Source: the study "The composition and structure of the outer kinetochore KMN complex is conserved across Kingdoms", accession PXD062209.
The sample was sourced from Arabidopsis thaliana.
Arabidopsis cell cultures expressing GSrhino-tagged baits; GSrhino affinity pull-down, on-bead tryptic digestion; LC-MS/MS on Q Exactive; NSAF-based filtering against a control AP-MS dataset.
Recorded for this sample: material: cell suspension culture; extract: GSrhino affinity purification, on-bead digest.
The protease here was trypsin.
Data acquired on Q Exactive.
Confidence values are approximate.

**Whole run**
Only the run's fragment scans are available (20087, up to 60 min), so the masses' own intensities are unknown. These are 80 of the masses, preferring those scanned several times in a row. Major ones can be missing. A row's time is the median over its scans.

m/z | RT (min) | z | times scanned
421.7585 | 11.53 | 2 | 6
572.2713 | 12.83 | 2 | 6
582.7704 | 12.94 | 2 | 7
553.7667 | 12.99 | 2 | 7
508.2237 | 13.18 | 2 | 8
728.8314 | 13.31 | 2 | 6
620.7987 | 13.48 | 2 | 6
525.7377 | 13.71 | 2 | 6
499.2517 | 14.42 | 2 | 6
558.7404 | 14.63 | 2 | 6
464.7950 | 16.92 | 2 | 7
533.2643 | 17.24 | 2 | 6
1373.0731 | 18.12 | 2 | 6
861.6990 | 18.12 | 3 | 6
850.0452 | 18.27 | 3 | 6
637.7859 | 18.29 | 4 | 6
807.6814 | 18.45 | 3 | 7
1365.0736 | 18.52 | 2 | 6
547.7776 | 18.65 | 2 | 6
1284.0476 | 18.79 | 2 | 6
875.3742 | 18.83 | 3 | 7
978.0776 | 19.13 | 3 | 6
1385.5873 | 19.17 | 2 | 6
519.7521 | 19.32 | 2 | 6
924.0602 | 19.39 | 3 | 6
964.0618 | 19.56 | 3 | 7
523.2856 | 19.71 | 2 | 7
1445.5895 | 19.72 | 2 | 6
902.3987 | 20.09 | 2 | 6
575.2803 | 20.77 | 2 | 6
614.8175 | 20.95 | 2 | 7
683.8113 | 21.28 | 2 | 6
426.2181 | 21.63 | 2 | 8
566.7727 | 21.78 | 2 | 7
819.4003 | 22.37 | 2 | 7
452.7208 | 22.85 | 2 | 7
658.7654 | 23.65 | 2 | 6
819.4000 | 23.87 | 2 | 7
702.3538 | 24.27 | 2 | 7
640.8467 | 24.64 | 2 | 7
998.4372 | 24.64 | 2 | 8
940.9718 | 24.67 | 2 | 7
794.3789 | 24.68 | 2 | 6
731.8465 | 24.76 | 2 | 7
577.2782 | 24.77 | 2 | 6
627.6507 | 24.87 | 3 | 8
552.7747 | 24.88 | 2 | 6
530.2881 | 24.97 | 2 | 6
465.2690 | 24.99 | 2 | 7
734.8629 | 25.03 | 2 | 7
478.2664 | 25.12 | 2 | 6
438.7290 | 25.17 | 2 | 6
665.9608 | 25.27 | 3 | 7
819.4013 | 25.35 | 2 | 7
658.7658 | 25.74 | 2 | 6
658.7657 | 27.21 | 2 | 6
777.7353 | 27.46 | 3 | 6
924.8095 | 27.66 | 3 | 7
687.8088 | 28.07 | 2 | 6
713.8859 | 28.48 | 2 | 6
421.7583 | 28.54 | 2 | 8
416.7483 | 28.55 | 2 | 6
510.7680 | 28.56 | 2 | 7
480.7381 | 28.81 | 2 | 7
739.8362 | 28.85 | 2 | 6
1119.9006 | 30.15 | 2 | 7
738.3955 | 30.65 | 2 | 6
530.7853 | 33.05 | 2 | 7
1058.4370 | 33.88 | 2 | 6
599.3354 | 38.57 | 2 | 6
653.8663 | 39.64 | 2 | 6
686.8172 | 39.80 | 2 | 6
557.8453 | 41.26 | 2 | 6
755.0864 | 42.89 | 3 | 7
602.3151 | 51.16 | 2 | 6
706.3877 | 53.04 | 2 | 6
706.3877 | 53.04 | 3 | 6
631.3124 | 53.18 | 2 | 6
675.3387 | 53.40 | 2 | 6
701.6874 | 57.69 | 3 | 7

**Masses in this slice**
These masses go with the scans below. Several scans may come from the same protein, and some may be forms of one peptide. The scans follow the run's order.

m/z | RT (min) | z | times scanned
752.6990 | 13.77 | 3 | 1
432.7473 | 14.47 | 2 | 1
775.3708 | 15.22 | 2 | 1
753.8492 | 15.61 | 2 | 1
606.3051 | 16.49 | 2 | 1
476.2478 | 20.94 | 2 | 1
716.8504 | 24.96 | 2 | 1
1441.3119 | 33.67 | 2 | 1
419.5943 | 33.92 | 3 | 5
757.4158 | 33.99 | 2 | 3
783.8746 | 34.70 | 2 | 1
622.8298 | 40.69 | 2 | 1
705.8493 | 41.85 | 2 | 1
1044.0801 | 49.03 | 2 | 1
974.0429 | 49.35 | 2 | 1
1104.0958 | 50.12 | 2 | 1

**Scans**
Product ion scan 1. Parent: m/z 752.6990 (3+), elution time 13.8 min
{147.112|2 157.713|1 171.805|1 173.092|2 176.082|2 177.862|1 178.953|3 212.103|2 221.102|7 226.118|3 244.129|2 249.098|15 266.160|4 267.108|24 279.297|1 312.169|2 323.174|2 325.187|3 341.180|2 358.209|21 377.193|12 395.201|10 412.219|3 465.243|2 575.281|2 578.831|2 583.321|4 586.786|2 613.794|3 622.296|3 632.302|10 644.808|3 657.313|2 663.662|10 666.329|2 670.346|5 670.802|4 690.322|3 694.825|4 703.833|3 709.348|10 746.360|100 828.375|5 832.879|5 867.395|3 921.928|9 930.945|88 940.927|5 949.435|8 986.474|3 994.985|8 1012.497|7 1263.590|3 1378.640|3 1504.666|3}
Best match: EHKPVQSAN(+0.98)GGHDVQSPQPNK via the M+1 peak, probable
From: Translocase of chloroplast 132, chloroplastic (TOC132, Q9SLF3)
Annotated peaks: 746.360 [precursor-18^3], 930.945 [y18^2], 267.108 [b2], 358.209 [y3], 249.098 [b2-18], 377.193 [b3-18], 709.348 [y20^3], 395.201 [b3], 663.662 [y19^3], 632.302 [y12^2], 921.928 [y18-18^2], 994.985 [y19^2], 949.435 [b18^2], 1012.497 [y9], 670.346 [y6], 940.927 [b18-17^2], 832.879 [y16^2], 828.375 [b16-17^2], 583.321 [y5], 670.802 [b13-18^2], 266.160 [internal-HK], 1378.640 [y13], 325.187 [internal-PVQ], 1263.590 [y12], 622.296 [b12^2], 986.474 [y19-17^2], 226.118 [internal-PQ], 412.219 [internal-PVQS], 212.103 [internal-PN], 575.281 [y10^2], 244.129 [y2-17], 341.180 [y3-17], 147.112 [y1]

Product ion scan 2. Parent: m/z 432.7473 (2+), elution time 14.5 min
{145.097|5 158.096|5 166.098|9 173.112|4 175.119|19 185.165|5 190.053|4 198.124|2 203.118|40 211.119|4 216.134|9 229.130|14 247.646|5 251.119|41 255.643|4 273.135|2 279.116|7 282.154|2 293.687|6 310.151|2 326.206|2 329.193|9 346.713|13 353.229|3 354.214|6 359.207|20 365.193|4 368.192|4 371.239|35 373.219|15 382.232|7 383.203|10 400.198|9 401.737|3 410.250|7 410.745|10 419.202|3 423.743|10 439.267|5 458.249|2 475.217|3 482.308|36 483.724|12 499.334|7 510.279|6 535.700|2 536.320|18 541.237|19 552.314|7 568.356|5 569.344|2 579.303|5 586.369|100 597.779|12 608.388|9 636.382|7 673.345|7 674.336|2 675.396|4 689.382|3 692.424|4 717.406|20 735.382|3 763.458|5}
Best match: unassigned

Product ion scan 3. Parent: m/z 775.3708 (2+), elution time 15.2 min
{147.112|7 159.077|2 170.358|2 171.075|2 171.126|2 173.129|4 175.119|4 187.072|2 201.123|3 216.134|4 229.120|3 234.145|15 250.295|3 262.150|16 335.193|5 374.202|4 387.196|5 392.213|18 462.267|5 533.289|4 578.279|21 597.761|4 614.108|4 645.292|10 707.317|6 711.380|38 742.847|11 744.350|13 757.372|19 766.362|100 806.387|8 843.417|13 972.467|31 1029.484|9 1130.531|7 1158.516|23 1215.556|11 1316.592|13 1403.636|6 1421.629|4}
Best match: RTEEEVVEGEGTSK, confident
From: Translocase of chloroplast 132, chloroplastic (TOC132, Q9SLF3)
Annotated peaks: 766.362 [precursor-18^2], 972.467 [b8], 1158.516 [b10], 578.279 [y6], 392.213 [y4], 234.145 [y2], 1316.592 [b12], 744.350 [b6], 843.417 [b7], 1215.556 [b11], 645.292 [b5], 1029.484 [b9], 806.387 [y8], 1130.531 [a10], 147.112 [y1], 1403.636 [b13], 707.317 [y7], 335.193 [y3], 387.196 [b3], 374.202 [y4-18], 216.134 [y2-18], 159.077 [internal-GT], 187.072 [internal-EG]

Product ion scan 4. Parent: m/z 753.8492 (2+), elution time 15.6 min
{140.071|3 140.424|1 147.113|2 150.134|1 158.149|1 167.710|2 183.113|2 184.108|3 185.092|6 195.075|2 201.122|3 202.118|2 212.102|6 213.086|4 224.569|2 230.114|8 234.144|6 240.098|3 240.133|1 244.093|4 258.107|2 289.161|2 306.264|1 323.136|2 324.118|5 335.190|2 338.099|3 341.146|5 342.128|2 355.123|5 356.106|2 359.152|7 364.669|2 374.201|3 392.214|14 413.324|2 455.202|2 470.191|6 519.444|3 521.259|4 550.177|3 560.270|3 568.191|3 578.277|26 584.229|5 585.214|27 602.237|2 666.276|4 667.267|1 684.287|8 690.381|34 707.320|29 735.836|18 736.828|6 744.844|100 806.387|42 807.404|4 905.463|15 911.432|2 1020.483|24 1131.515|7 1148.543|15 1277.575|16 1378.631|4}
Best match: QTEQDVVEGEGTSK, confident
From: Translocase of chloroplast 132, chloroplastic (TOC132, Q9SLF3)
Annotated peaks: 744.844 [precursor-18^2], 806.387 [y8], 707.320 [y7], 585.214 [b5-17], 578.277 [y6], 1020.483 [y10], 1277.575 [y12], 905.463 [y9], 1148.543 [y11], 392.214 [y4], 230.114 [b2], 684.287 [b6-17], 1131.515 [y11-17], 359.152 [b3], 470.191 [b4-17], 234.144 [y2], 212.102 [b2-18], 584.229 [b5-18], 341.146 [b3-18], 244.093 [internal-QD], 1378.631 [y13], 213.086 [b2-17], 521.259 [y5], 374.201 [y4-18], 560.270 [y6-18], 240.098 [internal-EQ-18], 602.237 [b5], 335.190 [y3], 147.113 [y1], 342.128 [b3-17], 202.118 [a2], 258.107 [internal-EQ]

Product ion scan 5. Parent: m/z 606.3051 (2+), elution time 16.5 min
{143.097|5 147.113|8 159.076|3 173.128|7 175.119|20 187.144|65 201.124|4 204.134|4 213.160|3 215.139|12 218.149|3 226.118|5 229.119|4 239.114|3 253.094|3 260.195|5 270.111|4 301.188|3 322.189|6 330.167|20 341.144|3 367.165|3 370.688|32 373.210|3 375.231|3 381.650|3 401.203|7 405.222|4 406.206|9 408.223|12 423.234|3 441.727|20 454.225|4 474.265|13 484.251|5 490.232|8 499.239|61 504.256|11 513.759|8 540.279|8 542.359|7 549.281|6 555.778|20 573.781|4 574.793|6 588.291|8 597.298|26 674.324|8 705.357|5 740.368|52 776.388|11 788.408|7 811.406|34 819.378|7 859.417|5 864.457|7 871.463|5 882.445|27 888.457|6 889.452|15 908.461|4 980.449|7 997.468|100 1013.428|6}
Best match: TIDAAHEAVER, confident
From: Nuclear pore complex protein NUP85 (NUP85, Q8RXH2)
Annotated peaks: 997.468 [y9], 187.144 [a2], 499.239 [y9^2], 740.368 [y6], 811.406 [y7], 370.688 [y6^2], 882.445 [y8], 597.298 [precursor-18^2], 441.727 [y8^2], 555.778 [y10^2], 330.167 [b3], 175.119 [y1], 474.265 [y4], 215.139 [b2], 406.206 [y7^2], 490.232 [y9-18^2], 401.203 [b4], 980.449 [y9-17], 201.124 [internal-ID-28], 229.119 [internal-ID], 454.225 [b5-18], 373.210 [a4]

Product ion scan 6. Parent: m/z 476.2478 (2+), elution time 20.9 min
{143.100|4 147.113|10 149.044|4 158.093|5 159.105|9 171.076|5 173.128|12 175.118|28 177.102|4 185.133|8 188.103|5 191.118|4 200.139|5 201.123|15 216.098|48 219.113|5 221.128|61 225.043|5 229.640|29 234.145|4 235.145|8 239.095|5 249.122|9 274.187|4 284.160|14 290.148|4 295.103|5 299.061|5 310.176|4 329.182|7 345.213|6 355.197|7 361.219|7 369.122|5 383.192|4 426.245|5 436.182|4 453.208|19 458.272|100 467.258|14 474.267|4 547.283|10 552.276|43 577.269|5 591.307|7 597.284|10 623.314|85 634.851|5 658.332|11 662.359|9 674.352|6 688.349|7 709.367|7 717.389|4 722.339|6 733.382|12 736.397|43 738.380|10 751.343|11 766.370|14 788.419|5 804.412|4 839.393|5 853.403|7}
Best match: TNIAVYDR, confident
From: Small ribosomal subunit protein mS78 (rPPR3a) (At1g55890, Q9LG23)
Annotated peaks: 623.314 [y5], 216.098 [b2], 552.276 [y4], 736.397 [y6], 175.118 [y1], 453.208 [y3], 329.182 [b3], 158.093 [y1-17], 188.103 [a2], 290.148 [y2], 383.192 [b4-17], 436.182 [y3-17]

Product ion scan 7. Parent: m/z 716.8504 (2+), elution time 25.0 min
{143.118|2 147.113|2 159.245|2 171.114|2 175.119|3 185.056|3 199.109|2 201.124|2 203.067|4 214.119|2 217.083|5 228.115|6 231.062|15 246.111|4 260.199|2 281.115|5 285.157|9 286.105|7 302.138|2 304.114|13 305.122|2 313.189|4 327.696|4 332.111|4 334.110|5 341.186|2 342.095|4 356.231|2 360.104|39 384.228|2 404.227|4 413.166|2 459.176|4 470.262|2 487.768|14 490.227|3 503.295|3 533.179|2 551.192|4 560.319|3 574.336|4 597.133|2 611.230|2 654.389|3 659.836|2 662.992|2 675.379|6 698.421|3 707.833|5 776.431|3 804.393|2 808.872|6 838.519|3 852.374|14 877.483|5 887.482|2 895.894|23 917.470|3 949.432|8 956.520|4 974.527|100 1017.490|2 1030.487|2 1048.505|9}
Best match: DDEVPTTTAVAASR, confident
From: Exocyst complex component SEC8 (SEC8, Q93YU5)
Annotated peaks: 974.527 [y10], 360.104 [b3], 231.062 [b2], 487.768 [y10^2], 675.379 [y7], 877.483 [y9], 459.176 [b4], 342.095 [b3-18], 313.189 [internal-AVAA], 332.111 [a3], 574.336 [y6], 203.067 [a2], 956.520 [y10-18], 404.227 [y4], 776.431 [y8], 503.295 [y5], 175.119 [y1], 143.118 [internal-AV-28], 199.109 [internal-PT], 171.114 [internal-AV]

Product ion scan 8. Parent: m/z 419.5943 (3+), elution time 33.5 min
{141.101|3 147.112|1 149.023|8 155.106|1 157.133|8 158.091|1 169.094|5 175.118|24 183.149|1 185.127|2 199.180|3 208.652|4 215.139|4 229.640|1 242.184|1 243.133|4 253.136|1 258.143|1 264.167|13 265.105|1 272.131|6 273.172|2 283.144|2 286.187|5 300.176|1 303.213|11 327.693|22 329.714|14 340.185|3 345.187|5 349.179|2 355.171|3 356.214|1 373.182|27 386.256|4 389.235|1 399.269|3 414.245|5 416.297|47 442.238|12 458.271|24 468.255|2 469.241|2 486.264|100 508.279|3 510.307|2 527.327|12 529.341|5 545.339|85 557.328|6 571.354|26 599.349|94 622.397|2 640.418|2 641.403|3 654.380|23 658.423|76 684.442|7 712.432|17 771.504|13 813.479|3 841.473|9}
Best match: ASVPQLIELKR via the M+3 peak, possible; or ASVPQLEILKR via the M+3 peak, unlikely
Annotated peaks for the leading candidate: 545.339 [y4], 658.423 [y5], 416.297 [y3], 175.118 [y1], 329.714 [y5^2], 264.167 [y4-18^2], 771.504 [y6], 527.327 [y4-18], 303.213 [y2], 286.187 [y2-17], 215.139 [internal-IE-28], 243.133 [internal-IE], 208.652 [y3^2], 386.256 [y6^2], 399.269 [y3-17], 273.172 [y4^2], 242.184 [internal-LK], 356.214 [internal-LIE], 158.091 [y1-17], 258.143 [b3]

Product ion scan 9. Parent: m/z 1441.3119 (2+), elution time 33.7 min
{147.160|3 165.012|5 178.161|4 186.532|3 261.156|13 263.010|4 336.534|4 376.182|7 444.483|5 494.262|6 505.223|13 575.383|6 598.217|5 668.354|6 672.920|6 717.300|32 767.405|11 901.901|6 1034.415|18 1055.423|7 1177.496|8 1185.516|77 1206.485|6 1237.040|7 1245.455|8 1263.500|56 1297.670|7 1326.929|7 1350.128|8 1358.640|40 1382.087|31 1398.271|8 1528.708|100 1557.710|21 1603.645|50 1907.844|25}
Best match: none found

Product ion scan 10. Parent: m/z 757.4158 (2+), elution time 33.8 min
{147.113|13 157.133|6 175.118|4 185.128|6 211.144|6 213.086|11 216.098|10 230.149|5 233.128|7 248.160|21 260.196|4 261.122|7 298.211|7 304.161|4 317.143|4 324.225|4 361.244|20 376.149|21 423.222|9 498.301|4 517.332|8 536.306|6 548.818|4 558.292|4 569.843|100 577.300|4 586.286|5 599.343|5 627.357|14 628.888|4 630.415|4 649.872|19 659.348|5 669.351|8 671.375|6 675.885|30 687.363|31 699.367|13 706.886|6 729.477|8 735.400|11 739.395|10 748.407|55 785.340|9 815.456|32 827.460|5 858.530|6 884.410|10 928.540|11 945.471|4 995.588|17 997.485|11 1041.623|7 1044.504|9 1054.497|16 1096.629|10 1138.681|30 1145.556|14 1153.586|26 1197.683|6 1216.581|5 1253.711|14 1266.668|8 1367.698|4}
Best match: TNTTTHEVLGVLTK, confident
From: GTP-binding protein ERG (ERG, O82653)
Annotated peaks: 748.407 [precursor-18^2], 1153.586 [b11], 248.160 [y2], 361.244 [y3], 649.872 [y12^2], 995.588 [y9], 1054.497 [b10], 147.113 [y1], 997.485 [b9], 884.410 [b8], 216.098 [b2], 1096.629 [y10], 785.340 [b7], 1266.668 [b12], 517.332 [y5], 729.477 [y7], 1197.683 [y11], 706.886 [y13^2], 858.530 [y8], 599.343 [y11^2], 230.149 [y2-18], 577.300 [b11^2], 630.415 [y6], 548.818 [y10^2], 317.143 [b3], 1367.698 [b13], 498.301 [y9^2]
Likely interfering peptide: YPDPLIKPNDTIK, 2+, precursor 757.42. Ions: 260.196 [y2], 261.122 [b2], 376.149 [b3], 586.286 [b5], 687.363 [y6], 699.367 [b6], 815.456 [y7], 827.460 [b7], 928.540 [y8], 1041.623 [y9], 1138.681 [y10], 1253.711 [y11]

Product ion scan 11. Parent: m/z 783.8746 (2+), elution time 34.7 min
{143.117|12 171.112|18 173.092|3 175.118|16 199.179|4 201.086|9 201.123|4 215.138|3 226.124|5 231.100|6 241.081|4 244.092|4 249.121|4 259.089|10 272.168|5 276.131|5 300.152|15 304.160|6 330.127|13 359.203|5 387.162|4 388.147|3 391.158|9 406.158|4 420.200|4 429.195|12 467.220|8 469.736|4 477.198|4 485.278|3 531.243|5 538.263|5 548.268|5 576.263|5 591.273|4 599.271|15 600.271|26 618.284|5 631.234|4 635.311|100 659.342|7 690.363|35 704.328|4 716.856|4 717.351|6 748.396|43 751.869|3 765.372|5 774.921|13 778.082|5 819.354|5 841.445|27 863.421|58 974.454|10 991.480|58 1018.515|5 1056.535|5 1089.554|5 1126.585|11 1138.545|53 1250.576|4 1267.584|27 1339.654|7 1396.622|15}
Best match: VAEEFQDLPAYER, confident
From: GTP-binding protein ERG (ERG, O82653)
Annotated peaks: 635.311 [y5], 863.421 [y7], 991.480 [y8], 1138.545 [y9], 748.396 [y6], 1267.584 [y10], 171.112 [b2], 175.118 [y1], 1396.622 [y11], 300.152 [b3], 330.127 [internal-AEE], 429.195 [b4], 143.117 [a2], 974.454 [y8-17], 259.089 [internal-EE], 201.086 [internal-AE], 391.158 [internal-FQD], 467.220 [y3], 304.160 [y2], 538.263 [y4], 548.268 [a5], 618.284 [y5-17], 276.131 [internal-FQ], 819.354 [b7], 576.263 [b5], 477.198 [internal-AEEF], 244.092 [internal-QD], 241.081 [internal-EE-18], 406.158 [internal-EEF], 173.092 [internal-AE-28], 388.147 [internal-EEF-18]

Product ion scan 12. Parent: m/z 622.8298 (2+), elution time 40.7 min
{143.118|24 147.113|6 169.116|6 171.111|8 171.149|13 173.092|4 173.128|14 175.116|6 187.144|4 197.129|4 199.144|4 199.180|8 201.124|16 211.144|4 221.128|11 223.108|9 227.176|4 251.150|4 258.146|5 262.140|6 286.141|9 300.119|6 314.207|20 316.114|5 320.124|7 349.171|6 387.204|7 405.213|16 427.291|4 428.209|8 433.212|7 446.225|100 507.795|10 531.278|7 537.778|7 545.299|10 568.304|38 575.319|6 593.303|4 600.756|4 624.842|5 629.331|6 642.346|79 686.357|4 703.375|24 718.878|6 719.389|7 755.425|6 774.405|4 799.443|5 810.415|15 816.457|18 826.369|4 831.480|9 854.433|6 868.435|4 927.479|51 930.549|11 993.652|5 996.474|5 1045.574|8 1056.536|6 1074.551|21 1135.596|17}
Best match: GIFN(+0.98)GLPVPSDK, confident
From: Exocyst complex component SEC8 (SEC8, Q93YU5)
Annotated peaks: 446.225 [y4], 642.346 [y6], 927.479 [y9], 143.118 [a2], 1074.551 [y10], 405.213 [a4], 545.299 [y5], 286.141 [internal-N(+0.98)GL], 171.111 [b2], 428.209 [y4-18], 537.778 [y10^2], 320.124 [internal-FN(+0.98)G], 433.212 [b4], 349.171 [y3], 147.113 [y1], 755.425 [y7], 262.140 [y2], 1056.536 [y10-18], 300.119 [internal-PSD], 799.443 [b8], 197.129 [internal-PV], 211.144 [internal-LP]

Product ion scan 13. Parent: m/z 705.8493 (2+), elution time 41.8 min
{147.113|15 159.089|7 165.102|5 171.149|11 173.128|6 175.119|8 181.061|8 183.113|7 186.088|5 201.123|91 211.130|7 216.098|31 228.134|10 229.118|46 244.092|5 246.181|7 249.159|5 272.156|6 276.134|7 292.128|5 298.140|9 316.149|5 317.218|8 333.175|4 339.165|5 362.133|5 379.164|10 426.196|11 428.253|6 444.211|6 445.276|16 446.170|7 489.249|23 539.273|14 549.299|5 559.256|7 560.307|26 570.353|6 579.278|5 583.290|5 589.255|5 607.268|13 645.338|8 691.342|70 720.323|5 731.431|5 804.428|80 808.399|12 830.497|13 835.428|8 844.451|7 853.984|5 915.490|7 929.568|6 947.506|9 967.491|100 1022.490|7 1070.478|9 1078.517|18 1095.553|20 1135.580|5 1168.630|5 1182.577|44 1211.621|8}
Best match: DLSQYLMDQAVK, confident
From: GTP-binding protein ERG (ERG, O82653)
Annotated peaks: 967.491 [y8], 201.123 [a2], 804.428 [y7], 691.342 [y6], 229.118 [b2], 1182.577 [y10], 216.098 [internal-SQ], 560.307 [y5], 1095.553 [y9], 1078.517 [y9-17], 445.276 [y4], 147.113 [y1], 539.273 [y9-18^2], 607.268 [b5], 426.196 [b4-18], 379.164 [internal-SQY], 298.140 [b3-18], 317.218 [y3], 446.170 [internal-MDQA], 246.181 [y2], 428.253 [y4-17], 444.211 [b4], 589.255 [b5-18], 579.278 [a5], 244.092 [internal-DQ], 316.149 [b3], 292.128 [internal-QY]

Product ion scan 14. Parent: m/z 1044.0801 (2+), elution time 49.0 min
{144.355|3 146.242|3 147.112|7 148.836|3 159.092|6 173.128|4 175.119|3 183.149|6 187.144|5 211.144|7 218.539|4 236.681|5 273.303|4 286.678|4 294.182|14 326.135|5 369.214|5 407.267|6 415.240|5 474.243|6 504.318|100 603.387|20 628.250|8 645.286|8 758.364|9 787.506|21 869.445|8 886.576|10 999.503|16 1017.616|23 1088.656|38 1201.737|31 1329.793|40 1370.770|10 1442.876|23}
Best match: VNSSEQLQLAMVAIVPLFK, confident
From: Translocase of chloroplast 132, chloroplastic (TOC132, Q9SLF3)
Annotated peaks: 504.318 [y4], 1329.793 [y12], 1088.656 [y10], 1201.737 [y11], 1442.876 [y13], 1017.616 [y9], 787.506 [y7], 603.387 [y5], 999.503 [b9], 294.182 [y2], 886.576 [y8], 758.364 [b7], 628.250 [b6-17], 645.286 [b6], 147.112 [y1], 211.144 [internal-PL], 407.267 [y3], 183.149 [internal-PL-28], 415.240 [internal-LAMV]

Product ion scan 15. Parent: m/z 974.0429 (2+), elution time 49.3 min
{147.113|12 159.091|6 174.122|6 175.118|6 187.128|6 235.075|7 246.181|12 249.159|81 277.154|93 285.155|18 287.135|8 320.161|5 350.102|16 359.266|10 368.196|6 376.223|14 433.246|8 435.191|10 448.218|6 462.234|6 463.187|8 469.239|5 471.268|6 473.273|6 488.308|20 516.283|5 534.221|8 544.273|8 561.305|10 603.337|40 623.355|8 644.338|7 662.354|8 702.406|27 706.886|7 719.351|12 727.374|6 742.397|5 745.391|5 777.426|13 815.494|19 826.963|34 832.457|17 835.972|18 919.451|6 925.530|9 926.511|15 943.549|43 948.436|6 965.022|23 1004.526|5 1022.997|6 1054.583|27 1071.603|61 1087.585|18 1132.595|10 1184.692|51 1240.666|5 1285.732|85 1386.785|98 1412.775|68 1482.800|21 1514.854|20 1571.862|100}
Best match: YLVGQTTLQQLVDELVK, confident
From: Small ribosomal subunit protein mS78 (rPPR3a) (At1g55890, Q9LG23)
Annotated peaks: 1571.862 [y14], 1386.785 [y12], 277.154 [b2], 1285.732 [y11], 249.159 [a2], 1071.603 [y9], 1184.692 [y10], 943.549 [y8], 603.337 [y5], 826.963 [y15-18^2], 702.406 [y6], 1054.583 [y9-17], 1514.854 [y13], 488.308 [y4], 815.494 [y7], 285.155 [internal-VGQ], 835.972 [y15^2], 926.511 [y8-17], 376.223 [b3], 777.426 [y14-18^2], 147.113 [y1], 246.181 [y2], 359.266 [y3], 1132.595 [b10], 561.305 [b5], 925.530 [y8-18], 287.135 [internal-GQT], 433.246 [b4], 544.273 [b5-17], 662.354 [b6], 644.338 [b6-18], 745.391 [b7-18]

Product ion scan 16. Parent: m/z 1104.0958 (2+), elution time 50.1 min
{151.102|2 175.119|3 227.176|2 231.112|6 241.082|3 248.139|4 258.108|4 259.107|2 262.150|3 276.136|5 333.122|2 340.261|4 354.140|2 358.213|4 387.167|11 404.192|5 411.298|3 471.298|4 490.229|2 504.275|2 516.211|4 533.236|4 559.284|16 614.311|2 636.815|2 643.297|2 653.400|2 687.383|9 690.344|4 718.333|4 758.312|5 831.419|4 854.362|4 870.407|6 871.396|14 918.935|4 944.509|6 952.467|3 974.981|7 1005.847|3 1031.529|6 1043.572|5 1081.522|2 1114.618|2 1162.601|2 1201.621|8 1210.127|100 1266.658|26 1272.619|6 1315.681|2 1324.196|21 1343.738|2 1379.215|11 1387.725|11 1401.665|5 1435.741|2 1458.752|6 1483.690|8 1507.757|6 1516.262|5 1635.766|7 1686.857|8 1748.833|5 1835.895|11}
Best match: LILLASLSDSLEYVADSIER, probable
From: Exocyst complex component SEC8 (SEC8, Q93YU5)
Annotated peaks: 1483.690 [y13], 340.261 [b3], 690.344 [y6], 175.119 [y1], 952.467 [y8], 1081.522 [y9], 227.176 [b2], 504.275 [y4]
Likely interfering peptide: NSMSVDLDDLAVLILDEADR, 2+, precursor 1102.54. Ions: 333.122 [b3], 490.229 [y4], 718.333 [y6], 831.419 [y7], 944.509 [y8], 1043.572 [y9], 1114.618 [y10]

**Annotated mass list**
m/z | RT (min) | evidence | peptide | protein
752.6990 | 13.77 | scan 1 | EHKPVQSAN(+0.98)GGHDVQSPQPNK via the M+1 peak | TOC132
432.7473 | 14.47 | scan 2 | unlabelled | -
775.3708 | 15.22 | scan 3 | RTEEEVVEGEGTSK | TOC132
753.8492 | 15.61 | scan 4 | QTEQDVVEGEGTSK | TOC132
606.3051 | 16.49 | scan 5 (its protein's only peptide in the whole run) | TIDAAHEAVER | NUP85 (rests on one peptide)
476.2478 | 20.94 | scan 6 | TNIAVYDR | At1g55890
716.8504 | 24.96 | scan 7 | DDEVPTTTAVAASR | SEC8
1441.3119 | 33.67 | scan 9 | unlabelled | -
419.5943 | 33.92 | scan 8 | ASVPQLIELKR via the M+3 peak (only a guess) | -
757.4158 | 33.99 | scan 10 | TNTTTHEVLGVLTK | ERG
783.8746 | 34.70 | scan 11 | VAEEFQDLPAYER | ERG
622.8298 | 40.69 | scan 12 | GIFN(+0.98)GLPVPSDK | SEC8
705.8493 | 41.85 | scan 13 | DLSQYLMDQAVK | ERG
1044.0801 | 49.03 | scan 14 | VNSSEQLQLAMVAIVPLFK | TOC132
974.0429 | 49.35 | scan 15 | YLVGQTTLQQLVDELVK | At1g55890
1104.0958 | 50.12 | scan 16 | LILLASLSDSLEYVADSIER | SEC8

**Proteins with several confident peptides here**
- Scans 1, 3, 4 and 14: 4 peptides of Translocase of chloroplast 132, chloroplastic (TOC132, Q9SLF3). These scans cover residues 252-265, 271-284, 383-403 and 1174-1192 of its 1206 residues.
- Scans 6 and 15: 2 peptides of Small ribosomal subunit protein mS78 (rPPR3a) (At1g55890, Q9LG23). These scans cover residues 72-79 and 351-367 of its 398 residues.
- Scans 7, 12 and 16: 3 peptides of Exocyst complex component SEC8 (SEC8, Q93YU5). These scans cover residues 2-13, 225-238 and 815-834 of its 1053 residues.
- Scans 10, 11 and 13: 3 peptides of GTP-binding protein ERG (ERG, O82653). These scans cover residues 185-198, 293-305 and 319-330 of its 437 residues.